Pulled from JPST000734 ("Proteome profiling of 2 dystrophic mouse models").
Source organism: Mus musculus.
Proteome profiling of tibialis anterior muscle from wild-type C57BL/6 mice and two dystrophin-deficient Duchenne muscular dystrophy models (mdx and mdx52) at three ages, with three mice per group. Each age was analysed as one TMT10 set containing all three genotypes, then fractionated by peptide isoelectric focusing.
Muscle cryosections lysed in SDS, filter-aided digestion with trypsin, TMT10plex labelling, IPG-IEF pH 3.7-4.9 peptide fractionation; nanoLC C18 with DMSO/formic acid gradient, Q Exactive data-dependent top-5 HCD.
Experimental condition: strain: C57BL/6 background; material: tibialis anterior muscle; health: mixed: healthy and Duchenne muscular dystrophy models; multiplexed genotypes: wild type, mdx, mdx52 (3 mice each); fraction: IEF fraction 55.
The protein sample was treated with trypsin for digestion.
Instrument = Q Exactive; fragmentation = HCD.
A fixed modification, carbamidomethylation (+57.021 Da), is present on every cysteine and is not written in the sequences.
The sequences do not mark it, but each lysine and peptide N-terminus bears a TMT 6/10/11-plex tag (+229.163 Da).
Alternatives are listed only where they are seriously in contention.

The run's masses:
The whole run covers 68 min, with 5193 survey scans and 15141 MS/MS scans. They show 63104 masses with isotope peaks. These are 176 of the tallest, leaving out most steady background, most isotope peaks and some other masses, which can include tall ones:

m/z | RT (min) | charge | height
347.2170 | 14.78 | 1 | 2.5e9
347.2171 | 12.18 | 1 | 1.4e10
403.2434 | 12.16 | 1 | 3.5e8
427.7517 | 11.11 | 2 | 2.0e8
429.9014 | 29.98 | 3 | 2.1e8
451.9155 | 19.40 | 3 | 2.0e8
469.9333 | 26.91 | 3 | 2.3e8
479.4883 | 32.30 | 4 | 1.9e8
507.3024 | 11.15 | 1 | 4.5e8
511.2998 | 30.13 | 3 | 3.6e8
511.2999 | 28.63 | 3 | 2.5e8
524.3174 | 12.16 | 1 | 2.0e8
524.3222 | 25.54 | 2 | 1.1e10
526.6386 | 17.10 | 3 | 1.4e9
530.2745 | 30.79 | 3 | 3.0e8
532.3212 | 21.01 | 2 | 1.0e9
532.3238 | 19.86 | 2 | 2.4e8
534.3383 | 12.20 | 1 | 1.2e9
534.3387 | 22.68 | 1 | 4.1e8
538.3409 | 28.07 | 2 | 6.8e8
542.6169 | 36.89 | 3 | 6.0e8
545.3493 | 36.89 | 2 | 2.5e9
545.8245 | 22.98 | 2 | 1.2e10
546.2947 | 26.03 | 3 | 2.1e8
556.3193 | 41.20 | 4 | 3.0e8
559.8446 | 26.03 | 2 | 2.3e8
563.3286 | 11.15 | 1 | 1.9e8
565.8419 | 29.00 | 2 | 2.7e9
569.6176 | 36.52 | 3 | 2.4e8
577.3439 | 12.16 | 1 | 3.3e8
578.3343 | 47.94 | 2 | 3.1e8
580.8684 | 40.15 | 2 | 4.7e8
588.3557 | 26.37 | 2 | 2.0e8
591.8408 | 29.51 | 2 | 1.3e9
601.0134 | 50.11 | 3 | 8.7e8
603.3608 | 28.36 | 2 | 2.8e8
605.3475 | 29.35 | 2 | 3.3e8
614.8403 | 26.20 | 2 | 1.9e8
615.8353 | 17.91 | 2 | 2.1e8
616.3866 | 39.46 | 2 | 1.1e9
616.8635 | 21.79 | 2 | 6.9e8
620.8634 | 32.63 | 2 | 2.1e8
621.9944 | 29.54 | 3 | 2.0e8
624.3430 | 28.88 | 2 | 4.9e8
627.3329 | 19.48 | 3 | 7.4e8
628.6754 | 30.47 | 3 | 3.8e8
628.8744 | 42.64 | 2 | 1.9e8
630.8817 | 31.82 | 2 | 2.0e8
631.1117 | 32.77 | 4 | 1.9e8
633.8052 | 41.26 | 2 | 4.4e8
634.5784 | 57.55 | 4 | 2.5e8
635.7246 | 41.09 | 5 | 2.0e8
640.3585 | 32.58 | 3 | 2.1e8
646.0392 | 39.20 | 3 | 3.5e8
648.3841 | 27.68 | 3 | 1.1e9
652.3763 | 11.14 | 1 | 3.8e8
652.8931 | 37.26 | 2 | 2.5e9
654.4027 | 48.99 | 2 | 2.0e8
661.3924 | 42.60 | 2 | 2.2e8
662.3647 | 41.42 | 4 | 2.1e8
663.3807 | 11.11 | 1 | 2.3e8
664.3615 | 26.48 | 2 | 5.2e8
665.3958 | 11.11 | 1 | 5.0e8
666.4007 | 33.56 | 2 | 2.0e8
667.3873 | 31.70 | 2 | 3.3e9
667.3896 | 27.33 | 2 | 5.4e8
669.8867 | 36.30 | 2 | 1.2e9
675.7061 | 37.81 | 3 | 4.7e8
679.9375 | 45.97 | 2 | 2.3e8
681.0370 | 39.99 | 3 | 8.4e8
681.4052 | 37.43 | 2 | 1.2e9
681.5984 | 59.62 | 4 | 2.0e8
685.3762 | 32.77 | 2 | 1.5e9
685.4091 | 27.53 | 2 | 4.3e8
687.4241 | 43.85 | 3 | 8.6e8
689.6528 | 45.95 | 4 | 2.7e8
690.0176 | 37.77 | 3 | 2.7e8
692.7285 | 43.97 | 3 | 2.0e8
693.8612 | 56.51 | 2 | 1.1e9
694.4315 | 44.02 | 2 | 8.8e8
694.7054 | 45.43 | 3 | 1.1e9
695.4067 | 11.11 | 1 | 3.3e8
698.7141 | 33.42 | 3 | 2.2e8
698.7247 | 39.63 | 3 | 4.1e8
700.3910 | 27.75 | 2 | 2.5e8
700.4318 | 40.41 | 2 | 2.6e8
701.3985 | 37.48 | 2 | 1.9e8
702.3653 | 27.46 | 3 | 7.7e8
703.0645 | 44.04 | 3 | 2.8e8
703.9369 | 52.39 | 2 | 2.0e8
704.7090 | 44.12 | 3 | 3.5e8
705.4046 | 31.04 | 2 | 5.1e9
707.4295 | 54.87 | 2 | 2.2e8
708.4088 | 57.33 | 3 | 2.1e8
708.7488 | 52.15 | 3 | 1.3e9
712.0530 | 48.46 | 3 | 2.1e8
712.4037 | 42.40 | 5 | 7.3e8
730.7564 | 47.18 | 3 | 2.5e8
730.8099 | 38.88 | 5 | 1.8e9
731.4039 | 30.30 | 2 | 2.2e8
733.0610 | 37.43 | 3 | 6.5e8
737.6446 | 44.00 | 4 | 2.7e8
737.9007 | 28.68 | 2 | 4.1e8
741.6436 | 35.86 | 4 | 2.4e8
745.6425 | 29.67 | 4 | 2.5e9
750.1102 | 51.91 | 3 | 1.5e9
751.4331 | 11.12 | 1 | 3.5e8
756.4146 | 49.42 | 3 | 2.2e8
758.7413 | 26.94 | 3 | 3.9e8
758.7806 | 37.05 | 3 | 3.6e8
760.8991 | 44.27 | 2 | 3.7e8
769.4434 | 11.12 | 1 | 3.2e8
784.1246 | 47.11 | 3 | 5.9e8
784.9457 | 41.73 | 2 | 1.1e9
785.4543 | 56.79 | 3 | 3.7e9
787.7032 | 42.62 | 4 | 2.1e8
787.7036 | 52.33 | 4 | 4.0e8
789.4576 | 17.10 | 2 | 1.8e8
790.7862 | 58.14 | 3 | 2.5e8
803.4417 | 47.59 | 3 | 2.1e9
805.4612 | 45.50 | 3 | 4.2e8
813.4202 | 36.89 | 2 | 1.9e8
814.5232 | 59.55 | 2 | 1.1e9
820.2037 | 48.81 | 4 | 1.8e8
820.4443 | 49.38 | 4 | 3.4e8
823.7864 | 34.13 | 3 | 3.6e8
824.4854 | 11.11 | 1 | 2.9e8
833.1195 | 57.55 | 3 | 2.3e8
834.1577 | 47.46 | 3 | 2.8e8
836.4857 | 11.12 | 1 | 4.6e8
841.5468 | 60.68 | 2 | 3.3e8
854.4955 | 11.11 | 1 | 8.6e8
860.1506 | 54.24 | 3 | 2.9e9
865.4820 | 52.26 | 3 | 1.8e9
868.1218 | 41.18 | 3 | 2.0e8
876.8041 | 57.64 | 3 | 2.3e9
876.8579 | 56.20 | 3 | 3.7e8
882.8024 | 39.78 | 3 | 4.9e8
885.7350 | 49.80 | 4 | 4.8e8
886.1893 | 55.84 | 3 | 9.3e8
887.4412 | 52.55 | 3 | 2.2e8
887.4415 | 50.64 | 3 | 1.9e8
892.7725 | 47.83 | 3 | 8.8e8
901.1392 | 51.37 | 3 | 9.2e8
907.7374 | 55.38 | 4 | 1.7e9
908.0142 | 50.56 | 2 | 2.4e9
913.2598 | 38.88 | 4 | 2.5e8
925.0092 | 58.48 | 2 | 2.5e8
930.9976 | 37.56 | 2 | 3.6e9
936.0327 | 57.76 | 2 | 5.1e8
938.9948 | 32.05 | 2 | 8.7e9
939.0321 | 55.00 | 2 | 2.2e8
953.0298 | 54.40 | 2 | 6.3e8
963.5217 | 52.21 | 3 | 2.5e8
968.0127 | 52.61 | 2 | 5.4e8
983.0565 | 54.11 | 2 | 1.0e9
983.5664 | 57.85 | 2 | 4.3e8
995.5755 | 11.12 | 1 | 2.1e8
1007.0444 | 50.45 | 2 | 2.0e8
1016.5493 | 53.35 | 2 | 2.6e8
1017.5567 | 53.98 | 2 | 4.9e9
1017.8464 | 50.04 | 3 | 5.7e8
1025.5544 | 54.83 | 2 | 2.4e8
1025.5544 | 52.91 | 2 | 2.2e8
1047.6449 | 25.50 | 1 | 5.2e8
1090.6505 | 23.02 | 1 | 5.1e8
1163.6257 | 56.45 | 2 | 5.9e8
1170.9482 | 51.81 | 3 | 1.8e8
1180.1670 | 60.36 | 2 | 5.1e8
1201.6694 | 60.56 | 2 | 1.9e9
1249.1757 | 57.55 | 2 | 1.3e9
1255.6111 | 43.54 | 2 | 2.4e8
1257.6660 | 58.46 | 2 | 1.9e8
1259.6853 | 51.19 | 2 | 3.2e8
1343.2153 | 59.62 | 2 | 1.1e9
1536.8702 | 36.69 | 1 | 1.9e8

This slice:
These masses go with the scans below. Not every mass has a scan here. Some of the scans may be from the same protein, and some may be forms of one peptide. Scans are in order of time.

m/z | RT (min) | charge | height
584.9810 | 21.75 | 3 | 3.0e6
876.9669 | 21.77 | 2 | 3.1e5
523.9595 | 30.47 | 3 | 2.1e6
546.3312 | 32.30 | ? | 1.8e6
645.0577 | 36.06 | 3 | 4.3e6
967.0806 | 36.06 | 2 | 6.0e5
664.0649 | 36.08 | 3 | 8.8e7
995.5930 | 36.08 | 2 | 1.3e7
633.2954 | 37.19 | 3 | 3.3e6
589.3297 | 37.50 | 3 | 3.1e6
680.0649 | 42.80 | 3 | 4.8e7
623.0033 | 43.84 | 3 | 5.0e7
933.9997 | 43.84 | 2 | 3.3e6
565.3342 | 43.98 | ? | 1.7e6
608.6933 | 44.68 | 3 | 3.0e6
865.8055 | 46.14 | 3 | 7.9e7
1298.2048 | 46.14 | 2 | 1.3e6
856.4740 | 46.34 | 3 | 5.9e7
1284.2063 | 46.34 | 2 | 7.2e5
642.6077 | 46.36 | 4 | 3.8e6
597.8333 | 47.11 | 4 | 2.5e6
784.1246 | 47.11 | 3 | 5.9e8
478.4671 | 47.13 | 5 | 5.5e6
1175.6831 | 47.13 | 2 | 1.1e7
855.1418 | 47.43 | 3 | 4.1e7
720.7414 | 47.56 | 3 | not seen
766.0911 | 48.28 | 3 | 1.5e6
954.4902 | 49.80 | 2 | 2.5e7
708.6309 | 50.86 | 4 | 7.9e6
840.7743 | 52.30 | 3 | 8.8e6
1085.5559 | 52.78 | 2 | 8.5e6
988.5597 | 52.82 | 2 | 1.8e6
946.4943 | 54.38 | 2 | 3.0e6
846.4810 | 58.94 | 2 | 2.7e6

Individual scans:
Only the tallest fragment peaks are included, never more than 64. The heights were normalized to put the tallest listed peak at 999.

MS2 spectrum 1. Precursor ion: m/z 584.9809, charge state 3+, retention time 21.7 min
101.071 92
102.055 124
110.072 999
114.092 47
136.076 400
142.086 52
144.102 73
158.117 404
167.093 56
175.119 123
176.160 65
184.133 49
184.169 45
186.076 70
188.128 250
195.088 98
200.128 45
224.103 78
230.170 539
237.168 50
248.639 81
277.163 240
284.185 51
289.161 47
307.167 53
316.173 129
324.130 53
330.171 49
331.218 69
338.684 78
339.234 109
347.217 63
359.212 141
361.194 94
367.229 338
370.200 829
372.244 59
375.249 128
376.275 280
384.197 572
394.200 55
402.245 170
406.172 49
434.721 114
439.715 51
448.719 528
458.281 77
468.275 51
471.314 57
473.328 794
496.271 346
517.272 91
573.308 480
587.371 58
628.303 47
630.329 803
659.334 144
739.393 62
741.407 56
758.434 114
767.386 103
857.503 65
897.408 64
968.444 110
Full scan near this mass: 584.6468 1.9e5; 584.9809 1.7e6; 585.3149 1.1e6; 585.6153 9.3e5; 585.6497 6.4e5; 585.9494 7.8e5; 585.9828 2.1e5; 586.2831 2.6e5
Peak labels:
ion	m/z
y1 +K	376.28
y2 +P	473.33
y2(2+)	237.17
y3 +N	587.37
y5 +GN	758.43
y6 +V	857.50
b1 +E	359.21
b2 +V	458.28
b3 +N[Deamidated]	573.31
b4 +G	630.33
b5 +H	767.39
b5(2+)	384.20
b6(2+) +E	448.72
y5-17	741.41
b6-18(2+)	439.72
a1	331.22
a5	739.39
internal-GH-28	167.09
internal-GH	195.09
internal-GHE	324.13
Imm-E	102.06
Imm-H	110.07
intact tag	230.17
Best candidate: EVN[Deamidated]GHEVGNNPK
Confidence in the match: very strong, 99%
Could also be: n/a
Source protein: Protein PALS2 (Pals2, Q9JLB0)

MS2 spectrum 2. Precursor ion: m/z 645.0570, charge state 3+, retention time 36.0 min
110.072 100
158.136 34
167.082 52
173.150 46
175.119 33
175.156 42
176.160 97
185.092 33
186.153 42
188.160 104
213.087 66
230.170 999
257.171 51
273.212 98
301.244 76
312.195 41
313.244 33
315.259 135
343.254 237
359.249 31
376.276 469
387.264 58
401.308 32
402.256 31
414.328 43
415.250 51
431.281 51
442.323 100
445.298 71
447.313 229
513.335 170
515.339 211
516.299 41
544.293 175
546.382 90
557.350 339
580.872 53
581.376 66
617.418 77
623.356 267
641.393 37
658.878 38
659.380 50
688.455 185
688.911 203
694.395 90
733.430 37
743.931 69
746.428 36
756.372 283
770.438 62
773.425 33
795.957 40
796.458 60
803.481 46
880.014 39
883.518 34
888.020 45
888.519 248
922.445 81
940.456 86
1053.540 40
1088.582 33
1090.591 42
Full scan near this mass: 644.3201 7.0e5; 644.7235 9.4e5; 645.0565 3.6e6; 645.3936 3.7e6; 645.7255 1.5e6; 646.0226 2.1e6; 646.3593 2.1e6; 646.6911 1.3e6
Peak labels:
ion	m/z
y1 +K	376.28
y2 +A	447.31
y3 +V	546.38
y4 +A	617.42
y5 +A	688.46
y6 +D	803.48
y7(2+) +K	580.87
y9(2+) +SE	688.91
y10(2+) +D	746.43
y11(2+) +V	795.96
b1 +L	343.25
b2 +V	442.32
b3 +D	557.35
b5 +SE	773.43
b7(2+) +KD	623.36
b8(2+) +A	658.88
b9(2+) +A	694.40
b10(2+) +V	743.93
y1-17	359.25
b11-18(2+)	770.44
a1	315.26
a2	414.33
intact tag	230.17
y7(2+)+i	581.38
b8(2+)+i	659.38
y11(2+)+i	796.46
Best candidate: LVDSEKDAAVAK
Confidence in the match: very strong, 99%
Could also be: n/a
Source protein: Calsequestrin-1 (Casq1, O09165)

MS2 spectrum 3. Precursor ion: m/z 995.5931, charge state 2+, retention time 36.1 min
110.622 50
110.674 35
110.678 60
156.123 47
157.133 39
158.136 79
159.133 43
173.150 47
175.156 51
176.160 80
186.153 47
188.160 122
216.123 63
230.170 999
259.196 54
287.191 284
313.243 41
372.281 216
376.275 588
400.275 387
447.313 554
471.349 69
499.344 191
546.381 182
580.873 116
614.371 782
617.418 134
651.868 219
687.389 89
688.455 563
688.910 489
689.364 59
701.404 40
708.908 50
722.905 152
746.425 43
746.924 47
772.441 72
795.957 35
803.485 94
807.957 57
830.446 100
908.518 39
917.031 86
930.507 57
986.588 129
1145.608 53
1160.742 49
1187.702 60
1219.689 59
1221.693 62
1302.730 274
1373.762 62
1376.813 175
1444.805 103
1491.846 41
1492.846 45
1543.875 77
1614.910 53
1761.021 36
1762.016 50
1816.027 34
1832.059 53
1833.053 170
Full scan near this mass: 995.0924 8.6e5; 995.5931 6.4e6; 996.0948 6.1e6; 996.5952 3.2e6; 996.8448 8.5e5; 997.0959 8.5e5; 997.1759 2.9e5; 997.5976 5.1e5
Against scan 2, this peptide measures about 57.02 Da heavier. The two peak together, so the shorter may have broken off the longer in the ion source. Shared peaks include that scan's y3, y4, y5, y6, y7(2+), y9(2+), y10(2+) and y11(2+). Shifted by that mass, divided by the ion's charge: that scan's b1 to 400.28 (b2 here), b2 to 499.34 (b3 here), b3 to 614.37 (b4 here), b5 to 830.45 (b6 here), b7(2+) to 651.87 (b8(2+) here).
Peak labels:
ion	m/z
y1 +K	376.28
y2 +A	447.31
y3 +V	546.38
y4 +A	617.42
y5 +A	688.46
y6 +D	803.49
y7 +K	1160.74
y7(2+)	580.87
y9 +SE	1376.81
y9(2+)	688.91
y10 +D	1491.85
y10(2+)	746.43
y11(2+) +V	795.96
b1 +G	287.19
b2 +L	400.28
b3 +V	499.34
b4 +D	614.37
b5 +S	701.40
b6 +E	830.45
b7 +K	1187.70
b8 +D	1302.73
b8(2+)	651.87
b9 +A	1373.76
b9(2+)	687.39
b10 +A	1444.81
b10(2+)	722.91
b11 +V	1543.88
b11(2+)	772.44
b12 +A	1614.91
b12(2+)	807.96
a1	259.20
a2	372.28
a3	471.35
prec-18(2+)	986.59
internal-DSEK	689.36
intact tag	230.17
y10(2+)+i	746.92
y10+i	1492.85
Best candidate: GLVDSEKDAAVAK
Confidence in the match: very strong, 99%
Could also be: n/a
Source protein: Calsequestrin-1 (Casq1, O09165)

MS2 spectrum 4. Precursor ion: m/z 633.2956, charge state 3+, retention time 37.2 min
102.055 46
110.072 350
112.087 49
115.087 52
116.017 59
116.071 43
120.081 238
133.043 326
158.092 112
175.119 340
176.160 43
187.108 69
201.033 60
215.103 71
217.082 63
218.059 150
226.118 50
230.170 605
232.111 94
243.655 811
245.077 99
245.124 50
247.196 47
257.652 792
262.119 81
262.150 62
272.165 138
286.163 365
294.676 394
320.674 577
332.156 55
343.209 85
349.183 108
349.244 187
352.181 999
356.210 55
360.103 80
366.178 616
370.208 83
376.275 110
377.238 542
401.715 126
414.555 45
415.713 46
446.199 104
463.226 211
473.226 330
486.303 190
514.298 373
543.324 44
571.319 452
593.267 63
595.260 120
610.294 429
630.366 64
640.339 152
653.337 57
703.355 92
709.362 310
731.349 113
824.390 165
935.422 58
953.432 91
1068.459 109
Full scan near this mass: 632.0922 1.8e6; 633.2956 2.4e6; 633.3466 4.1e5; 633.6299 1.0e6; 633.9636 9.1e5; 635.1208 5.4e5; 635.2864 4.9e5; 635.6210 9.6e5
Peak labels:
ion	m/z
y1 +R	175.12
y2 +S	262.15
y3 +S	349.18
y4 +N	463.23
y5 +F	610.29
y6 +V	709.36
y7 +D	824.39
y8 +E	953.43
y9 +D	1068.46
b1 +F	377.24
b2 +H	514.30
b2(2+)	257.65
b3 +G	571.32
b3(2+)	286.16
b4 +C	731.35
b4(2+)	366.18
b5(2+) +V	415.71
b6(2+) +D	473.23
b8(2+) +ED	595.26
y1-17	158.09
y2-17	245.12
y3-17	332.16
y4-17	446.20
y5-17	593.27
y8-18	935.42
a1	349.24
a2	486.30
a3	543.32
a4	703.36
internal-VD-28	187.11
internal-VD	215.10
internal-DE-28	217.08
internal-GC	218.06
internal-DE	245.08
internal-FN	262.12
internal-DED	360.10
Imm-E	102.06
Imm-H	110.07
Imm-R-17	112.09
Imm-F	120.08
Imm-C(cam)	133.04
intact tag	230.17
Best candidate: FHGCVDEDVFNSSR
Confidence in the match: very strong, 99%
Could also be: n/a
Source protein: Stonin-2 (Ston2, Q8BZ60)

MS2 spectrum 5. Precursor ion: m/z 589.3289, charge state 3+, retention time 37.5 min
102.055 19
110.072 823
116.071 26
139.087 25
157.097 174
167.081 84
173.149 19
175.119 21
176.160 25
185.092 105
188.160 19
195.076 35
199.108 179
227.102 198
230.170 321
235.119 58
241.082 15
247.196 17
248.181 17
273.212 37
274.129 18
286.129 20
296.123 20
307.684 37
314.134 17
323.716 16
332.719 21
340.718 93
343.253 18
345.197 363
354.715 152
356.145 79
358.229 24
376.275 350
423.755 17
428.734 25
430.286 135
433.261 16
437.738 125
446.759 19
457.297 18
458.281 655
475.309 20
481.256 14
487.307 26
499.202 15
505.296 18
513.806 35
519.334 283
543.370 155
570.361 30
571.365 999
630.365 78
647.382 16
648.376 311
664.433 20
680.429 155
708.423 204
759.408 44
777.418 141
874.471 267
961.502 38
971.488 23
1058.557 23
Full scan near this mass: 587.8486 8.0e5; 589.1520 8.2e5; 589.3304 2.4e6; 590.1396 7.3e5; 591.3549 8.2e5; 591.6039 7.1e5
Peak labels:
ion	m/z
y1 +K	376.28
y2 +E[Methyl]	519.33
y3 +E	648.38
y4 +E	777.42
y5 +P	874.47
y5(2+)	437.74
y6 +S	961.50
y6(2+)	481.26
y7 +P	1058.56
b1 +D	345.20
b2 +L	458.28
b3 +L	571.37
b4 +H	708.42
b4(2+)	354.72
b6(2+) +PS	446.76
y3-18	630.37
y4-18	759.41
y5-18(2+)	428.73
a2	430.29
a3	543.37
a4	680.43
internal-PS-28	157.10
internal-PS-18	167.08
internal-PS	185.09
internal-PE-28	199.11
internal-PE	227.10
internal-HP	235.12
internal-SPE-18	296.12
internal-SPE	314.13
internal-PEE	356.15
internal-PEEE[Methyl]	499.20
Imm-E	102.06
Imm-H	110.07
intact tag	230.17
Best candidate: DLLHPSPEEE[Methyl]K
Confidence in the match: moderate, 80%
Could also be: DLLHPSPEE[Methyl]EK, very weak, 10%
Source protein: Small ribosomal subunit protein eS27 (Rps27, Q6ZWU9)

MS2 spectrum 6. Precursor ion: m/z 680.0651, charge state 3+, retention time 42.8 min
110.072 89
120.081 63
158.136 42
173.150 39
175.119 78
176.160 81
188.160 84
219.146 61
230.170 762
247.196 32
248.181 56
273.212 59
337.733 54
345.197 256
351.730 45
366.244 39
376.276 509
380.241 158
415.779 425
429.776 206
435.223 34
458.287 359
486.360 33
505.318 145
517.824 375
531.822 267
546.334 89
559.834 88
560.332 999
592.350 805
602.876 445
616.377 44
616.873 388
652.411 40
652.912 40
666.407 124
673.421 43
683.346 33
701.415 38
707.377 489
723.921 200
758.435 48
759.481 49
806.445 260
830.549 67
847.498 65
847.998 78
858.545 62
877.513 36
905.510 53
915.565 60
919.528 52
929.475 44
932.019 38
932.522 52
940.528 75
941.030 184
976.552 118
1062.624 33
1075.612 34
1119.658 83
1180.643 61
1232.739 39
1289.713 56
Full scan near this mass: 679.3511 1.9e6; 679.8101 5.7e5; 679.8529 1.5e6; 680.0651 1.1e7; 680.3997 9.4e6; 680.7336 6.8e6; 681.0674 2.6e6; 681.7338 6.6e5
Peak labels:
ion	m/z
y1 +K	376.28
y2 +E	505.32
y3 +S	592.35
y4 +D	707.38
y5 +V	806.45
y6 +L	919.53
y7 +G	976.55
y9 +GF	1180.64
y12(2+) +KGV	847.50
b1 +D	345.20
b2(2+) +K	351.73
b3 +G	759.48
b3(2+)	380.24
b4 +V	858.55
b4(2+)	429.78
b5 +G	915.57
b5(2+)	458.29
b6(2+) +F	531.82
b7 +G	1119.66
b7(2+)	560.33
b8 +L	1232.74
b8(2+)	616.87
b9(2+) +V	666.41
b10(2+) +D	723.92
b11-18(2+)	758.44
a4	830.55
Imm-F	120.08
intact tag	230.17
y12(2+)+i	848.00
Best candidate: DKGVGFGLVDSEK
Confidence in the match: very strong, 99%
Could also be: n/a
Source protein: Calsequestrin-1 (Casq1, O09165)

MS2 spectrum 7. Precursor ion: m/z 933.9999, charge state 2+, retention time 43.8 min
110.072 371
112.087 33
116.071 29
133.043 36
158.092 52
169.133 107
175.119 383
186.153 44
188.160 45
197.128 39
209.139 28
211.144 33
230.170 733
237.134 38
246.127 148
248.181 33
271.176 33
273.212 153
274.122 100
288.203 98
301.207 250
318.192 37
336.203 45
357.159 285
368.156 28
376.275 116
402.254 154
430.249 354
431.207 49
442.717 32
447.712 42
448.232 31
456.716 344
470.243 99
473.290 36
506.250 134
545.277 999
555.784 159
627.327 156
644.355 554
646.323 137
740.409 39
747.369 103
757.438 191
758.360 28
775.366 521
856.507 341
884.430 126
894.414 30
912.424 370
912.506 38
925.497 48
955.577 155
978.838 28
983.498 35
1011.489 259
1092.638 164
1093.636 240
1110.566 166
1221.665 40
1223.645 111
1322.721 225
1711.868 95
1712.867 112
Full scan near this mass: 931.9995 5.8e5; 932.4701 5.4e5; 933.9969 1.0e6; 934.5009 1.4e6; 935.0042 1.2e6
Peak labels:
ion	m/z
y1 +R	175.12
y2 +L	288.20
y3 +C	448.23
y5 +PV	644.36
y6 +I	757.44
y7 +V	856.51
y8 +V	955.58
y9 +H	1092.64
y10 +E	1221.67
y11 +T	1322.72
b1 +A	301.21
b2 +E	430.25
b3 +D	545.28
b4 +T	646.32
b5 +E	775.37
b6 +H	912.42
b7 +V	1011.49
b7(2+)	506.25
b8 +V	1110.57
b8(2+)	555.78
b9 +I	1223.65
y1-17	158.09
y2-17	271.18
y3-17	431.21
y5-17	627.33
y6-17	740.41
b6-18	894.41
a1	273.21
a2	402.25
a5	747.37
a6	884.43
a7	983.50
internal-PV-28	169.13
internal-PV	197.13
internal-HV-28	209.14
internal-IP	211.14
internal-HV	237.13
internal-CL-28	246.13
internal-CL	274.12
internal-HVV	336.20
internal-PVC	357.16
internal-TEH	368.16
internal-IPVC	470.24
Imm-H	110.07
Imm-R-17	112.09
Imm-C(cam)	133.04
intact tag	230.17
Best candidate: AEDTEHVVIPVCLR
Confidence in the match: very strong, 99%
Could also be: n/a
Source protein: Ubiquitin carboxyl-terminal hydrolase 15 (Usp15, Q8R5H1)

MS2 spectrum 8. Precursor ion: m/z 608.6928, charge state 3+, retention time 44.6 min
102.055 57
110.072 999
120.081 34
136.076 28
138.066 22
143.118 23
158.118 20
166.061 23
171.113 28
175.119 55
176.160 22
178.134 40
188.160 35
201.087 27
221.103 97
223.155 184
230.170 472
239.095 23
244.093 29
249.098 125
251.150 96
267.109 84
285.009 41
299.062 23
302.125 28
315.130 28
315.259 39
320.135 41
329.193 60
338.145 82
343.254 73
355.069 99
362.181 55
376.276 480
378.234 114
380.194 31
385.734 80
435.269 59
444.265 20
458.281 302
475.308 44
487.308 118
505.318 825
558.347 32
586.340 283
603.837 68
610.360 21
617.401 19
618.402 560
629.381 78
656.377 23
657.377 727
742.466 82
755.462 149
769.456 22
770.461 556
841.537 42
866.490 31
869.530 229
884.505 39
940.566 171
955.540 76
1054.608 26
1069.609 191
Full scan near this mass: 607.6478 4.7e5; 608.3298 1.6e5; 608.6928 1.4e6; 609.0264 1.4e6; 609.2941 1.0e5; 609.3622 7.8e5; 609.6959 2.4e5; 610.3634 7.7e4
Peak labels:
ion	m/z
y1 +K	376.28
y2 +E	505.32
y3 +I	618.40
y4 +H	755.46
y4(2+)	378.23
y5 +E	884.51
y6 +A	955.54
y7 +V	1054.61
b1 +L	343.25
b2 +D	458.28
b3 +Q	586.34
b4 +A	657.38
b5 +L	770.46
b6 +V	869.53
b7 +A	940.57
b8 +E	1069.61
b9(2+) +H	603.84
y2-18	487.31
y5-18	866.49
a1	315.26
a3	558.35
a4	629.38
a5	742.47
a6	841.54
internal-VA-28	143.12
internal-VA	171.11
internal-AE	201.09
internal-HI-28	223.16
internal-DQ	244.09
internal-EH-18	249.10
internal-HI	251.15
internal-EH	267.11
internal-DQA	315.13
internal-AEH-18	320.14
internal-AEH	338.15
internal-EHI-18	362.18
internal-EHI	380.19
Imm-E	102.06
Imm-H	110.07
intact tag	230.17
Best candidate: LDQALVAEHIEK
Confidence in the match: very strong, 99%
Could also be: n/a
Source protein: RAS guanyl-releasing protein 2 (Rasgrp2, Q9QUG9)

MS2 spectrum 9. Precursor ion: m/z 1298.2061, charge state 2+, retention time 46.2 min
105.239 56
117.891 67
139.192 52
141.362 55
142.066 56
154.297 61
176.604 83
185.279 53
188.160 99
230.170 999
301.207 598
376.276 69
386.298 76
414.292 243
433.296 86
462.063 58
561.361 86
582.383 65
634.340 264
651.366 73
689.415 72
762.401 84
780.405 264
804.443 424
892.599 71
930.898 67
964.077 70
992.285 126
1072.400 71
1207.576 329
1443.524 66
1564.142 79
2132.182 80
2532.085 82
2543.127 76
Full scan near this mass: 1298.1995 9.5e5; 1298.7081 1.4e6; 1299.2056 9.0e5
Peak labels:
ion	m/z
y1 +K	376.28
y2 +G	433.30
y3 +W[Dioxidation]	651.37
y4 +E	780.41
y8	1207.58
b1 +A	301.21
b2 +L	414.29
b3 +F	561.36
b4 +Q	689.42
b5 +D	804.44
y3-17	634.34
y4-18	762.40
a2	386.30
intact tag	230.17
Best candidate: ALFQDVQKPSQDEW[Dioxidation]GK
Confidence in the match: strong, 90%
Could also be: n/a
Source protein: Ferritin light chain 1 (Ftl1, P29391)

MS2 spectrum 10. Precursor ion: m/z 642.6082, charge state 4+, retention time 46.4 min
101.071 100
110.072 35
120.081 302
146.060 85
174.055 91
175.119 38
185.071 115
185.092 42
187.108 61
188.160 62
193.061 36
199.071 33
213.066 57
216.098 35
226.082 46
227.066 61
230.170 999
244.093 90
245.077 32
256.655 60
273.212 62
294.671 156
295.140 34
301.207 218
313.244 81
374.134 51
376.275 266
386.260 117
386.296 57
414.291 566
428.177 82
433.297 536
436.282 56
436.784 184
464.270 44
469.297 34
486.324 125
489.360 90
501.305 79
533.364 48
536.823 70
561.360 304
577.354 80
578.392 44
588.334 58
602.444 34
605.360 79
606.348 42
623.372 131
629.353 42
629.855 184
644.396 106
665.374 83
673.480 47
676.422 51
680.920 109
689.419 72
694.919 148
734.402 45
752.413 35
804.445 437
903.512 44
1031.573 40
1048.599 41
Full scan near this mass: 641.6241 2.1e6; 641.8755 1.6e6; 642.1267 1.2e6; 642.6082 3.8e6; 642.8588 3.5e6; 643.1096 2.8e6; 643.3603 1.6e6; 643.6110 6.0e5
Compared with scan 9, this peptide measures about 27.99 Da lighter. Recurring here: scan 9's b1, b2, b3, b4, b5, y1 and y2. Shifted by that mass: that scan's y3 to 623.37, y4 to 752.41.
Peak labels:
ion	m/z
y1 +K	376.28
y2 +G	433.30
y3 +W[Trp->Kynurenin]	623.37
y4 +E	752.41
b1 +A	301.21
b2 +L	414.29
b3 +F	561.36
b4 +Q	689.42
b5 +D	804.45
b6 +V	903.51
b7 +Q	1031.57
b8(2+) +K	694.92
y3-18	605.36
y3-17	606.35
y4-18	734.40
a1	273.21
a2	386.30
a3	533.36
internal-PS	185.09
internal-SQ	216.10
internal-DE-18	227.07
internal-QD	244.09
internal-DE	245.08
internal-PSQD	428.18
internal-QK	486.32
Imm-Q	101.07
Imm-F	120.08
intact tag	230.17
Best candidate: ALFQDVQKPSQDEW[Trp->Kynurenin]GK
Confidence in the match: strong, 90%
Could also be: n/a
Source protein: Ferritin light chain 1 (Ftl1, P29391)

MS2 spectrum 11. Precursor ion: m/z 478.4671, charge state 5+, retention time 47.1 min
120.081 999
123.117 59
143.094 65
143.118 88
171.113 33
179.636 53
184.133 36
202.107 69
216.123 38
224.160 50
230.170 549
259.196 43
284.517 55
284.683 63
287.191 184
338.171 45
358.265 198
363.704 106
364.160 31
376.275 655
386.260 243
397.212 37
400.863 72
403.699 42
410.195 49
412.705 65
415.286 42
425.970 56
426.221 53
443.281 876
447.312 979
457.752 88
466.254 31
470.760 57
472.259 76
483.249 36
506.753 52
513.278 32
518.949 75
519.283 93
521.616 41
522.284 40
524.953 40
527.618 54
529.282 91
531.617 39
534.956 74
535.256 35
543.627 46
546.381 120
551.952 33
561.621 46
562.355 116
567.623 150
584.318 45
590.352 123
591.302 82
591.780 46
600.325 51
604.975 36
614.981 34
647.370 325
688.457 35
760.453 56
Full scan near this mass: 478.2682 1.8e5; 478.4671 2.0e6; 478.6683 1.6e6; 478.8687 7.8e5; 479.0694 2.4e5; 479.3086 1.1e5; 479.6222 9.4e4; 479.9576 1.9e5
Relative to scan 3, this peptide measures about 398.13 Da heavier. Recurring here: that scan's b1, y1, y2, y3 and y5.
Peak labels:
ion	m/z
y1 +K	376.28
y2 +A	447.31
y2(2+)	224.16
y3 +V	546.38
y5 +AA	688.46
y9(3+)	472.26
y11(3+) +VD	543.63
y13(3+) +GL	600.33
b1 +G	287.19
b2 +V	386.26
b3 +G	443.28
b4 +F	590.35
b5 +G	647.37
b6 +L	760.45
y6-17(2+)	412.71
a1	259.20
a2	358.27
a3	415.29
a4	562.36
internal-GL-28	143.12
internal-GL	171.11
Imm-F	120.08
intact tag	230.17
Best candidate: GVGFGLVDSEKDAAVAK and a calcium ion in place of two protons (+37.947 Da), position not fixed by the fragments
Confidence in the match: strong, 90%
Could also be: n/a
Source protein: Calsequestrin-1 (Casq1, O09165)

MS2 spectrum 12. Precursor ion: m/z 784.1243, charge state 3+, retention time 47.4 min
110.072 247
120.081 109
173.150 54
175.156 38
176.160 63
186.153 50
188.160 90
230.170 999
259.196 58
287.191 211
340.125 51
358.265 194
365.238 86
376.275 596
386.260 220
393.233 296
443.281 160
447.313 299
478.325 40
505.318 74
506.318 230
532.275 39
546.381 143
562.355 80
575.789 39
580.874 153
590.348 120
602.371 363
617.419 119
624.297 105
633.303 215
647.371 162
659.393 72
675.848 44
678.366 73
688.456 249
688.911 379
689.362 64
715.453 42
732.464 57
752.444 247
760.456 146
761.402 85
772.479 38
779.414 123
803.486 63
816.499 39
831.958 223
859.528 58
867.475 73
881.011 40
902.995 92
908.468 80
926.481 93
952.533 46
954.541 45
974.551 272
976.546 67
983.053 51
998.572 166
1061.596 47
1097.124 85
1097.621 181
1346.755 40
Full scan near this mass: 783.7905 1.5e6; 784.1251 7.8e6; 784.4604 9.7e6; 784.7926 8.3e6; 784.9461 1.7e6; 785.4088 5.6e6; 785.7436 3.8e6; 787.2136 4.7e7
Compared with scan 11, this peptide measures about 37.95 Da lighter. Recurring here: that scan's b3, b4, b5, b6, y1, y2, y3 and y5.
Peak labels:
ion	m/z
y1 +K	376.28
y2 +A	447.31
y3 +V	546.38
y4 +A	617.42
y5 +A	688.46
y6 +D	803.49
y7(2+) +K	580.87
y9(2+) +SE	688.91
y13(2+)	881.01
y14(2+) +F	954.54
y15(2+) +G	983.05
b1 +G	287.19
b2 +V	386.26
b3 +G	443.28
b4 +F	590.35
b5 +G	647.37
b6 +L	760.46
b7 +V	859.53
b8 +D	974.55
b12(2+)	831.96
b13(2+) +A	867.48
b14(2+) +A	903.00
b15(2+) +V	952.53
a1	259.20
a2	358.27
a4	562.36
a6	732.46
internal-DSEK	689.36
Imm-F	120.08
intact tag	230.17
Best candidate: GVGFGLVDSEKDAAVAK
Confidence in the match: very strong, 99%
Could also be: n/a
Source protein: Calsequestrin-1 (Casq1, O09165)

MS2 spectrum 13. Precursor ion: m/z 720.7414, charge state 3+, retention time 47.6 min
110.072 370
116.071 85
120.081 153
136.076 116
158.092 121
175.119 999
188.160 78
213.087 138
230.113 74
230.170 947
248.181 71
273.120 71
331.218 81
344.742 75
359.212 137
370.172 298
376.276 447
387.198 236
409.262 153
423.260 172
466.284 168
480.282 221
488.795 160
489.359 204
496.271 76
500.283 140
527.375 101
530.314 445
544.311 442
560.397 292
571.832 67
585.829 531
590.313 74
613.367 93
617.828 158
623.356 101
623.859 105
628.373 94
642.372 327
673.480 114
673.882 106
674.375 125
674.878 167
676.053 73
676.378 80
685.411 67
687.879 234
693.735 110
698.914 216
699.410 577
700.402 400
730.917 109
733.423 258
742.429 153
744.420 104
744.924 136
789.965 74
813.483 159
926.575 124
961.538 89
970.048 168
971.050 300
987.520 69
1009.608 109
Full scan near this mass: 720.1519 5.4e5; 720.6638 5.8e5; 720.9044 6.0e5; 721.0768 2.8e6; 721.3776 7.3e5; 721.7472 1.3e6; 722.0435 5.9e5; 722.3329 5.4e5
Peak labels:
ion	m/z
y1 +R	175.12
y3 +PD	387.20
y4 +L	500.28
y5 +L	613.37
y6 +S	700.40
y7 +L	813.48
y8 +L	926.58
b1 +E	359.21
b3(2+) +KE	423.26
b4(2+) +N	480.28
b5(2+) +Q	544.31
b6(2+) +M[Oxidation]	617.83
b7(2+) +L	674.38
b8(2+) +L	730.92
y1-17	158.09
y2-17	273.12
y3-17	370.17
y9-64	1009.61
a1	331.22
prec-64(3+)	699.41
intact tag	230.17
b7(2+)+i	674.88
Best candidate: EKENQM[Oxidation]LLSLLPDR
Confidence in the match: very strong, 99%
Could also be: n/a
Source protein: N6-Methyl-AMP deaminase (Mapda, Q80SY6)

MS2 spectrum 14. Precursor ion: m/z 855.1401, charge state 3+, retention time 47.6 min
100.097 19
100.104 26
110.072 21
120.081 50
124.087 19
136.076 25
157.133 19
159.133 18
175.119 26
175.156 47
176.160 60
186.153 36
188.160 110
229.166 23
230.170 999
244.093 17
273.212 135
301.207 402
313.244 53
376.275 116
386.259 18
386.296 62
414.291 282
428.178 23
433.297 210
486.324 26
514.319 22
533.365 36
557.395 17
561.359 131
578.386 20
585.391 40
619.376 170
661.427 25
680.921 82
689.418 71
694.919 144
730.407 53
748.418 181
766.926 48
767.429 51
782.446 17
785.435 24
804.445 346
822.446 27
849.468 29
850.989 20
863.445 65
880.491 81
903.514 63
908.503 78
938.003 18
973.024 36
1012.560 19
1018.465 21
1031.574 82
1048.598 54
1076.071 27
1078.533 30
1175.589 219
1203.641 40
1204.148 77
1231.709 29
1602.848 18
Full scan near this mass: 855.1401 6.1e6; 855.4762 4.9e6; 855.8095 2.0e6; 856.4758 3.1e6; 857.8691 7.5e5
Compared with scan 10, this peptide measures about 4.01 Da lighter. Shared peaks include scan 10's b3, b4, b5, b6, b7, b8(2+), y1 and y2. Shifted by that mass: scan 10's y3 to 619.38, y4 to 748.42.
Peak labels:
ion	m/z
y1 +K	376.28
y2 +G	433.30
y3 +W	619.38
y4 +E	748.42
y5 +D	863.45
y7 +SQ	1078.53
y8 +P	1175.59
y9(2+) +K	766.93
y11(2+) +VQ	880.49
y12(2+) +D	938.00
b1 +A	301.21
b2 +L	414.29
b3 +F	561.36
b4 +Q	689.42
b5 +D	804.45
b6 +V	903.51
b7 +Q	1031.57
b8(2+) +K	694.92
b11(2+) +PSQ	850.99
b12(2+) +D	908.50
b13(2+) +E	973.02
y4-18	730.41
y10-17(2+)	822.45
a1	273.21
a2	386.30
a3	533.37
a4	661.43
prec-17(3+)	849.47
internal-QD	244.09
internal-PSQD	428.18
internal-QK	486.32
internal-VQK	585.39
Imm-F	120.08
intact tag	230.17
y9(2+)+i	767.43
Best candidate: ALFQDVQKPSQDEWGK
Confidence in the match: very strong, 99%
Could also be: n/a
Source protein: Ferritin light chain 1 (Ftl1, P29391)

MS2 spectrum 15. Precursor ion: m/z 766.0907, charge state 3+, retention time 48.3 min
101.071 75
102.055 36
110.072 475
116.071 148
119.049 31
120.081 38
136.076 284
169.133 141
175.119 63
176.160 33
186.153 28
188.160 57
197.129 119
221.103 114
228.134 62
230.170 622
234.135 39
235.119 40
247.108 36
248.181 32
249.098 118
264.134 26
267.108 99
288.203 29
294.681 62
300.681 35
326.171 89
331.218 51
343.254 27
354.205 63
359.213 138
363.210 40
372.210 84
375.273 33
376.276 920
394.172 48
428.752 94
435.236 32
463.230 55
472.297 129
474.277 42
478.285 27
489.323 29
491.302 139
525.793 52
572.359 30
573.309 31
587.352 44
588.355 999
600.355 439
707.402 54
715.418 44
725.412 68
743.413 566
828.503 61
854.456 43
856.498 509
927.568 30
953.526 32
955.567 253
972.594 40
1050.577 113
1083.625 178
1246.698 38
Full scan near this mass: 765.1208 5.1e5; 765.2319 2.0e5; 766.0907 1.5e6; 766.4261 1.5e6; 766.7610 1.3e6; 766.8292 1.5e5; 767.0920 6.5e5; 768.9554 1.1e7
Peak labels:
ion	m/z
y1 +K	376.28
y2 +D	491.30
y3 +P	588.36
y3(2+)	294.68
y4 +H	725.41
y4(2+)	363.21
y5 +E	854.46
y6 +V	953.53
y7 +P	1050.58
y7(2+)	525.79
b1 +E	359.21
b2 +L	472.30
b3 +Q	600.36
b4 +E[Methyl]	743.41
b5 +L	856.50
b6 +V	955.57
b7 +Q	1083.63
b8 +Y	1246.70
y2-17	474.28
y4-18	707.40
y4-18(2+)	354.21
a1	331.22
a3	572.36
a4	715.42
a5	828.50
a6	927.57
internal-PV-28	169.13
internal-PV	197.13
internal-VQ	228.13
internal-HP	235.12
internal-EH-18	249.10
internal-EH	267.11
internal-PVE	326.17
internal-PVEH	463.23
Imm-Q	101.07
Imm-E	102.06
Imm-H	110.07
Imm-Y	136.08
intact tag	230.17
Best candidate: ELQE[Methyl]LVQYPVEHPDK
Confidence in the match: strong, 90%
Could also be: n/a
Source protein: Transitional endoplasmic reticulum ATPase (Vcp, Q01853)

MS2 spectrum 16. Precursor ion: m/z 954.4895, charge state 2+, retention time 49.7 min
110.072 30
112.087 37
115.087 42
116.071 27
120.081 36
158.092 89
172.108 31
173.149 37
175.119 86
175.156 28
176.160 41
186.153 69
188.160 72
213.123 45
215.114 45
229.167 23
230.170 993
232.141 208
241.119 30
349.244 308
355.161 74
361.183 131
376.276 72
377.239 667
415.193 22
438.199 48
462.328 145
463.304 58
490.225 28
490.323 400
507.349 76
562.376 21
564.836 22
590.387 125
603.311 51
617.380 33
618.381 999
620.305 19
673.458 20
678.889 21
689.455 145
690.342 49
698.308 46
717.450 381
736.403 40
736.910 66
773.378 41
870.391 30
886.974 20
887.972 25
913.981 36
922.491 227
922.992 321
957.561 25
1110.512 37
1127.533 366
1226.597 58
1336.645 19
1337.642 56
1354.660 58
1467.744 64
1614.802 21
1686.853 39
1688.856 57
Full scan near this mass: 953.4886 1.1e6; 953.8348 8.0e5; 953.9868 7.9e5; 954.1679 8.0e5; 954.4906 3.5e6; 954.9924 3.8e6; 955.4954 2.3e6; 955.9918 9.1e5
Peak labels:
ion	m/z
y1 +R	175.12
y2 +G	232.14
y3 +E	361.18
y4 +E	490.23
y5 +I	603.31
y6 +S	690.34
b1 +F	377.24
b2 +I	490.32
b3 +Q	618.38
b4 +V	717.45
b6 +PE[Methyl]	957.56
y1-17	158.09
y2-17	215.11
y7-64	773.38
y10-64	1127.53
y11-64	1226.60
y12-64	1354.66
y13-64	1467.74
a1	349.24
a2	462.33
a3	590.39
a4	689.46
prec-64(2+)	922.49
internal-PE[Methyl]-28	213.12
internal-PE[Methyl]	241.12
internal-PE[Methyl]N	355.16
Imm-R-17	112.09
Imm-F	120.08
intact tag	230.17
prec-64(2+)+i	922.99
Best candidate: FIQVPE[Methyl]NM[Oxidation]SIEEGR
Confidence in the match: strong, 85%
Could also be: n/a
Source protein: Myotilin (Myot, Q9JIF9)

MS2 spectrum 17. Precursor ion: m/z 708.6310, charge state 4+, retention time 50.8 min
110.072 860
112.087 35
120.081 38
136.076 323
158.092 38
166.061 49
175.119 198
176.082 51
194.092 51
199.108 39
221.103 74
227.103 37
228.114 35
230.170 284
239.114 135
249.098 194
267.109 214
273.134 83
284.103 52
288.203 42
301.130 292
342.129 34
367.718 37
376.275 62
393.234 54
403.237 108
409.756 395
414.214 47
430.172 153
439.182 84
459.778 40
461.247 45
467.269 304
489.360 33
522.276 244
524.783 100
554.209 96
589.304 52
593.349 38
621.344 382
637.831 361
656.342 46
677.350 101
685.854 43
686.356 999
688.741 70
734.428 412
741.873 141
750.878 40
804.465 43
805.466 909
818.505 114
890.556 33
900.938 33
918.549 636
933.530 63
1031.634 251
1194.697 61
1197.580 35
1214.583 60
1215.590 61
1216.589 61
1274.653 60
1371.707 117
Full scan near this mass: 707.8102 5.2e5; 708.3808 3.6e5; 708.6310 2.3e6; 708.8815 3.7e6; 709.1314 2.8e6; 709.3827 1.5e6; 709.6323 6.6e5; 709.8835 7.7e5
Peak labels:
ion	m/z
y1 +R	175.12
y4 +ASQ	461.25
y5 +K	818.51
y5(2+)	409.76
y6 +D	933.53
y6(2+)	467.27
y7(2+) +D	524.78
y8(2+) +E	589.30
y9 +P	1274.65
y9(2+)	637.83
y10 +P	1371.71
y10(2+)	686.36
y11(2+) +E	750.88
y13(2+) +YH	900.94
b1 +Y	393.23
b2 +E	522.28
b3 +V	621.34
b4 +L	734.43
b5 +A	805.47
b6 +L	918.55
b7 +L	1031.63
b8 +Y	1194.70
y1-17	158.09
y10-18(2+)	677.35
y11-18(2+)	741.87
a3	593.35
a6	890.56
internal-EP-28	199.11
internal-EP	227.10
internal-HE-28	239.11
internal-HE-18	249.10
internal-HE	267.11
internal-YH-28	273.13
internal-YH	301.13
internal-PED	342.13
internal-LYH	414.21
internal-YHE	430.17
internal-PPED	439.18
internal-PPEDD	554.21
Imm-H	110.07
Imm-R-17	112.09
Imm-Y	136.08
intact tag	230.17
Best candidate: YEVLALLYHEPPEDDKASQR
Confidence in the match: very strong, 99%
Could also be: n/a
Source protein: Calsequestrin-1 (Casq1, O09165)

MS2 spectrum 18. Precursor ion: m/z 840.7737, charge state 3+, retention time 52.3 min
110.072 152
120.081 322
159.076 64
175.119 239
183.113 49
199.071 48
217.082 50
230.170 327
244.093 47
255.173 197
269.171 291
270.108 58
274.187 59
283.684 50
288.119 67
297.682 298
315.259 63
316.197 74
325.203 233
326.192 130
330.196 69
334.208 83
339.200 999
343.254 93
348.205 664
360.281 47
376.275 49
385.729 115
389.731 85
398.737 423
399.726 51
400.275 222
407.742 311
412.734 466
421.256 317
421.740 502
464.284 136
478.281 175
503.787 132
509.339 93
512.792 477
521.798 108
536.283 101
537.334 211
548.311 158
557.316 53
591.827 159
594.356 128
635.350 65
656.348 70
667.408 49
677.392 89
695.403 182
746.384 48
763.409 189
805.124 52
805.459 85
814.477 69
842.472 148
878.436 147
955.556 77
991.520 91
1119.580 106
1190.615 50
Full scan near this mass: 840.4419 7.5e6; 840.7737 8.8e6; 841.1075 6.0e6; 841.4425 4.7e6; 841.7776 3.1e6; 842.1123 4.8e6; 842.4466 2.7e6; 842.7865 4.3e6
Peak labels:
ion	m/z
y1 +R	175.12
y2 +V	274.19
y3 +F	421.26
y4 +D	536.28
y5 +V	635.35
y6 +Q	763.41
y7 +D	878.44
y8 +L	991.52
y10 +GA	1119.58
y11 +A	1190.62
b1 +I	343.25
b2 +G	400.28
b3 +H	537.33
b3(2+)	269.17
b4 +G	594.36
b4(2+)	297.68
b5 +T	695.40
b5(2+)	348.21
b6 +F	842.47
b6(2+)	421.74
b7 +L	955.56
b7(2+)	478.28
b8(2+) +S	521.80
b9(2+) +A	557.32
y6-17	746.38
b5-18	677.39
b5-18(2+)	339.20
b6-18(2+)	412.73
b8-18(2+)	512.79
b9-18(2+)	548.31
b10-18(2+)	591.83
b11-18(2+)	656.35
a1	315.26
a3	509.34
a5	667.41
a6	814.48
internal-GT	159.08
internal-SE-18	199.07
internal-SE	217.08
internal-DQ	244.09
internal-ASE-18	270.11
internal-ASE	288.12
Imm-H	110.07
Imm-F	120.08
intact tag	230.17
Best candidate: IGHGTFLSASEAGALDQVDFVR selected as M+1
Confidence in the match: very strong, 99%
Could also be: n/a
Source protein: N6-Methyl-AMP deaminase (Mapda, Q80SY6)

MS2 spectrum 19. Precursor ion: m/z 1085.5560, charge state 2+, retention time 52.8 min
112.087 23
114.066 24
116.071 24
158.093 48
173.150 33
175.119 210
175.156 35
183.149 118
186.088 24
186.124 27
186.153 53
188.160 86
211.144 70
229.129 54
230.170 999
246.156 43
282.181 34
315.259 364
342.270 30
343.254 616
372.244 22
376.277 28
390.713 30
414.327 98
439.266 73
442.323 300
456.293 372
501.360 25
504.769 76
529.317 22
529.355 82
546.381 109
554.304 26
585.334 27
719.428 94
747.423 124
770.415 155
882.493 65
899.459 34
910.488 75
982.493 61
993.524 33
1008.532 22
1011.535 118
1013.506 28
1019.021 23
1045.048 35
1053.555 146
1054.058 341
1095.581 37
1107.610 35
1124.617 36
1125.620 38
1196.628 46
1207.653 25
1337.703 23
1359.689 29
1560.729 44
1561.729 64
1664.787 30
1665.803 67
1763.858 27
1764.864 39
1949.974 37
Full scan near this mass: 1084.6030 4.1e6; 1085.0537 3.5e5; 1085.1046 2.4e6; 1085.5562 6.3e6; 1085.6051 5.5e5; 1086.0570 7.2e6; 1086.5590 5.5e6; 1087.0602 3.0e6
Peak labels:
ion	m/z
y1 +R	175.12
y2 +A	246.16
y4 +PI	456.29
y5 +E	585.33
y7 +GQ	770.42
y8 +E	899.46
b1 +L	343.25
b2 +V	442.32
b3 +S	529.36
b4 +W[Dioxidation]	747.42
b5 +Y	910.49
b6 +T	1011.54
b7 +L	1124.62
y1-17	158.09
y2-17	229.13
y4-17	439.27
y9-64	982.49
y10-64	1095.58
y11-64	1196.63
y12-64	1359.69
y14-64	1664.79
y15-64	1763.86
b6-18	993.52
b8-64	1207.65
a1	315.26
a2	414.33
a3	501.36
a4	719.43
a5	882.49
prec-64(2+)	1053.56
internal-PI-28	183.15
internal-GQ	186.09
internal-PI	211.14
internal-PIA	282.18
Imm-R-17	112.09
intact tag	230.17
prec-64(2+)+i	1054.06
b7+i	1125.62
y15-64+i	1764.86
Best candidate: LVSW[Dioxidation]YTLM[Oxidation]EGQEPIAR
Confidence in the match: strong, 90%
Could also be: n/a
Source protein: Ubiquitin carboxyl-terminal hydrolase 15 (Usp15, Q8R5H1)

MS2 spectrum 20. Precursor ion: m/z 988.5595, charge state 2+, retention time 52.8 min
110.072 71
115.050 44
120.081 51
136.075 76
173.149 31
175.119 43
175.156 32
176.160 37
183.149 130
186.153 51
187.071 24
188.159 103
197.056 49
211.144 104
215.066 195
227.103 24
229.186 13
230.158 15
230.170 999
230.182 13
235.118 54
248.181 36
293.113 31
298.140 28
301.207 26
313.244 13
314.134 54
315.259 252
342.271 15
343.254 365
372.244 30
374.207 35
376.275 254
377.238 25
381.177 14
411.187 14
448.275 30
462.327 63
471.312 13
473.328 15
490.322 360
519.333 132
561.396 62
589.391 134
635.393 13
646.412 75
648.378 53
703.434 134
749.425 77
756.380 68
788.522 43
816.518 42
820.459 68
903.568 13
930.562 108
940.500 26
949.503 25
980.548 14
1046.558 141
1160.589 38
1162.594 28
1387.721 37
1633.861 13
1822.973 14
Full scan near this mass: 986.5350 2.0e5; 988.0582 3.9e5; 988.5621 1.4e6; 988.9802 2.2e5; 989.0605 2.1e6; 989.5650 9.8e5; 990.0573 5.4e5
Peak labels:
ion	m/z
y1 +K	376.28
y2 +E[Methyl]	519.33
y3 +E	648.38
y4 +T	749.43
y5 +A	820.46
y6 +E	949.50
y7 +P	1046.56
y8 +N	1160.59
y11 +GGL	1387.72
y13 +FV	1633.86
b1 +I	343.25
b2 +F	490.32
b3 +V	589.39
b4 +G	646.41
b5 +G	703.43
b6 +L	816.52
b7 +N	930.56
a1	315.26
a2	462.33
a3	561.40
a6	788.52
internal-GG	115.05
internal-PE	227.10
internal-PEA	298.14
Imm-F	120.08
intact tag	230.17
Best candidate: IFVGGLNPEATEE[Methyl]K
Confidence in the match: strong, 90%
Could also be: n/a
Source protein: Heterogeneous nuclear ribonucleoprotein A/B (Hnrnpab, Q99020)

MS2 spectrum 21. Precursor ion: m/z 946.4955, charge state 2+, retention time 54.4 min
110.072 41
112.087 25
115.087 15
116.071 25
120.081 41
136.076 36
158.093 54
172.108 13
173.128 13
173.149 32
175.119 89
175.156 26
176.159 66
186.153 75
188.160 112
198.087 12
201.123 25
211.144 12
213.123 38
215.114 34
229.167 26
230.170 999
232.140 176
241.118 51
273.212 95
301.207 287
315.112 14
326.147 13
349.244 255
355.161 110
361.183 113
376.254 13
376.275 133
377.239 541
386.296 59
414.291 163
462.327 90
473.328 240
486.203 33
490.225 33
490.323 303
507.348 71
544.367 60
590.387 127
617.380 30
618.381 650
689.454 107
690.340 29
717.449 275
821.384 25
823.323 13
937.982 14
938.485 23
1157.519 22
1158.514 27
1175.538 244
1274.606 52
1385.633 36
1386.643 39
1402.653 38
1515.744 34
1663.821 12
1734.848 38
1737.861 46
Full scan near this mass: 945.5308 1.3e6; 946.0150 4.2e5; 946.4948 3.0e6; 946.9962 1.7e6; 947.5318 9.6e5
Against scan 16, this peptide measures about 15.99 Da lighter. Recurring here: that scan's b2, b3, b4, y1, y2, y3, y4 and y6.
Peak labels:
ion	m/z
y1 +R	175.12
y2 +G	232.14
y3 +E	361.18
y4 +E	490.23
y6 +SI	690.34
y7 +M	821.38
y10 +PE[Methyl]N	1175.54
y11 +V	1274.61
y12 +Q	1402.65
y13 +I	1515.74
b1 +F	377.24
b2 +I	490.32
b3 +Q	618.38
b4 +V	717.45
y1-17	158.09
y2-17	215.11
y10-18	1157.52
y10-17	1158.51
y12-17	1385.63
a1	349.24
a2	462.33
a3	590.39
a4	689.45
prec-17(2+)	937.98
internal-SI-28	173.13
internal-SI	201.12
internal-PE[Methyl]-28	213.12
internal-PE[Methyl]	241.12
internal-PE[Methyl]N	355.16
internal-PE[Methyl]NM	486.20
Imm-R-17	112.09
Imm-F	120.08
intact tag	230.17
prec-17(2+)+i	938.49
y12-17+i	1386.64
Best candidate: FIQVPE[Methyl]NMSIEEGR
Confidence in the match: strong, 85%
Could also be: n/a
Source protein: Myotilin (Myot, Q9JIF9)

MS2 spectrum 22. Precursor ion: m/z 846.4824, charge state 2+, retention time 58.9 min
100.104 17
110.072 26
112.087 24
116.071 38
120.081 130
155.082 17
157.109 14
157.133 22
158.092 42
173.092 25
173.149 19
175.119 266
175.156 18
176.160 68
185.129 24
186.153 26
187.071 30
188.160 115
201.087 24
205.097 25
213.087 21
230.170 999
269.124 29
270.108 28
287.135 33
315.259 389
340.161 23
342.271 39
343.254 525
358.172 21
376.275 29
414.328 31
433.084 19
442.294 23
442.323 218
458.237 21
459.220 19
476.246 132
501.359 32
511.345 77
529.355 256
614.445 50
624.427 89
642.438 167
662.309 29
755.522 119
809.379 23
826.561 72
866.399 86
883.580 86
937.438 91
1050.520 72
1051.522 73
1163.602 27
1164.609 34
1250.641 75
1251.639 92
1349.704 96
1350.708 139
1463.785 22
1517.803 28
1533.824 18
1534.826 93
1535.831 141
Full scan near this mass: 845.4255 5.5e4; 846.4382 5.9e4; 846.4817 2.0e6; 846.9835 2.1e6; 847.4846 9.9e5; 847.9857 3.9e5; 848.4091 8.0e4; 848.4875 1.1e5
Peak labels:
ion	m/z
y1 +R	175.12
y4 +TAE	476.25
y6 +GE	662.31
y7 +F	809.38
y8 +G	866.40
y9 +A	937.44
y10 +L	1050.52
y11 +L	1163.60
y12 +S	1250.64
y13 +V	1349.70
b1 +I	343.25
b2 +V	442.32
b3 +S	529.36
b4 +L	642.44
b5 +L	755.52
b6 +A	826.56
b7 +G	883.58
y1-18	157.11
y1-17	158.09
y2-17	287.14
y3-17	358.17
y4-18	458.24
y4-17	459.22
b3-18	511.35
b4-18	624.43
a1	315.26
a2	414.33
a3	501.36
a4	614.45
internal-TA-18	155.08
internal-LA-28	157.13
internal-TA	173.09
internal-LA	185.13
internal-GE	187.07
internal-AE	201.09
internal-GF	205.10
Imm-R-17	112.09
Imm-F	120.08
intact tag	230.17
y10+i	1051.52
y11+i	1164.61
y12+i	1251.64
y13+i	1350.71
Best candidate: IVSLLAGFGETAER
Confidence in the match: very strong, 99%
Could also be: n/a
Source protein: Legumain (Lgmn, O89017)

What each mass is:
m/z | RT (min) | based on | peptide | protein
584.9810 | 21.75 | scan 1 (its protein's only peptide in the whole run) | EVN[Deamidated]GHEVGNNPK | Pals2 (rests on one peptide)
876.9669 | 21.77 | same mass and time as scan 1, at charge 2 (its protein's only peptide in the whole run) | EVN[Deamidated]GHEVGNNPK | Pals2 (rests on one peptide)
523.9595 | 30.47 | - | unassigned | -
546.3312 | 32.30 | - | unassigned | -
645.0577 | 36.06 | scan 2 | LVDSEKDAAVAK | Casq1
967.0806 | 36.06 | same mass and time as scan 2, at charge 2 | LVDSEKDAAVAK | Casq1
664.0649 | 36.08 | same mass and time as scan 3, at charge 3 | GLVDSEKDAAVAK | Casq1
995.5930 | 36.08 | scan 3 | GLVDSEKDAAVAK | Casq1
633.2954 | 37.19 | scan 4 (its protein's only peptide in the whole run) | FHGCVDEDVFNSSR | Ston2 (rests on one peptide)
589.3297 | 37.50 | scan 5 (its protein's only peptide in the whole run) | DLLHPSPEEE[Methyl]K (site uncertain) | Rps27 (rests on one peptide)
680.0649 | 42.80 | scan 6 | DKGVGFGLVDSEK | Casq1
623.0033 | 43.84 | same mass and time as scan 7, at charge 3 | AEDTEHVVIPVCLR | Usp15
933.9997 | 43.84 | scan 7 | AEDTEHVVIPVCLR | Usp15
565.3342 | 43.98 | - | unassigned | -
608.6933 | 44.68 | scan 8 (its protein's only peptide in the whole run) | LDQALVAEHIEK | Rasgrp2 (rests on one peptide)
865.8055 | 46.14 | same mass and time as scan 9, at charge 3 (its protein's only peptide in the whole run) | ALFQDVQKPSQDEW[Dioxidation]GK | Ftl1 (rests on one peptide)
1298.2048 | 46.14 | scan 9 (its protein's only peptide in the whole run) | ALFQDVQKPSQDEW[Dioxidation]GK | Ftl1 (rests on one peptide)
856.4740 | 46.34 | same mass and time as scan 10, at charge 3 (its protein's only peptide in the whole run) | ALFQDVQKPSQDEW[Trp->Kynurenin]GK | Ftl1 (rests on one peptide)
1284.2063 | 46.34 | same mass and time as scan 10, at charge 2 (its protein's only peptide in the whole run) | ALFQDVQKPSQDEW[Trp->Kynurenin]GK | Ftl1 (rests on one peptide)
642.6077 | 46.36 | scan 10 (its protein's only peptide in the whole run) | ALFQDVQKPSQDEW[Trp->Kynurenin]GK | Ftl1 (rests on one peptide)
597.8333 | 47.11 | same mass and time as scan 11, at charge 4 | GVGFGLVDSEKDAAVAK with a calcium ion in place of two protons (+37.947 Da) (unlocalised) | Casq1
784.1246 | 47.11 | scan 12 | GVGFGLVDSEKDAAVAK | Casq1
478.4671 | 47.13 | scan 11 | GVGFGLVDSEKDAAVAK with a calcium ion in place of two protons (+37.947 Da) (unlocalised) | Casq1
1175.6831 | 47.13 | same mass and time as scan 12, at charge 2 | GVGFGLVDSEKDAAVAK | Casq1
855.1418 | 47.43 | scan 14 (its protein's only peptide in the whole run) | ALFQDVQKPSQDEWGK | Ftl1 (rests on one peptide)
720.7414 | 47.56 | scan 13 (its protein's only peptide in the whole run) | EKENQM[Oxidation]LLSLLPDR | Mapda (rests on one peptide)
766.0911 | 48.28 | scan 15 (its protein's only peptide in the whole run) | ELQE[Methyl]LVQYPVEHPDK | Vcp (rests on one peptide)
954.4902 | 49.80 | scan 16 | FIQVPE[Methyl]NM[Oxidation]SIEEGR | Myot
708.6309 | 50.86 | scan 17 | YEVLALLYHEPPEDDKASQR | Casq1
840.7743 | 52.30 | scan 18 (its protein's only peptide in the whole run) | IGHGTFLSASEAGALDQVDFVR selected as M+1 | Mapda (rests on one peptide)
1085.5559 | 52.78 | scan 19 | LVSW[Dioxidation]YTLM[Oxidation]EGQEPIAR | Usp15
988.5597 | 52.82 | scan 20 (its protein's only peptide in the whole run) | IFVGGLNPEATEE[Methyl]K | Hnrnpab (rests on one peptide)
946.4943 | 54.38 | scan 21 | FIQVPE[Methyl]NMSIEEGR | Myot
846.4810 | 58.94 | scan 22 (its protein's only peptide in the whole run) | IVSLLAGFGETAER | Lgmn (rests on one peptide)

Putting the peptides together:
- Scans 2, 3, 6, 11, 12 and 17: 5 peptides of Calsequestrin-1 (Casq1, O09165). These scans cover residues 64-83 and 101-119 of its 405 residues.
- Scans 7 and 19: 2 peptides of Ubiquitin carboxyl-terminal hydrolase 15 (Usp15, Q8R5H1). These scans cover residues 100-115 and 559-572 of its 981 residues.
- Scans 13 and 18: 2 peptides of N6-Methyl-AMP deaminase (Mapda, Q80SY6). These scans cover residues 215-250 of its 360 residues.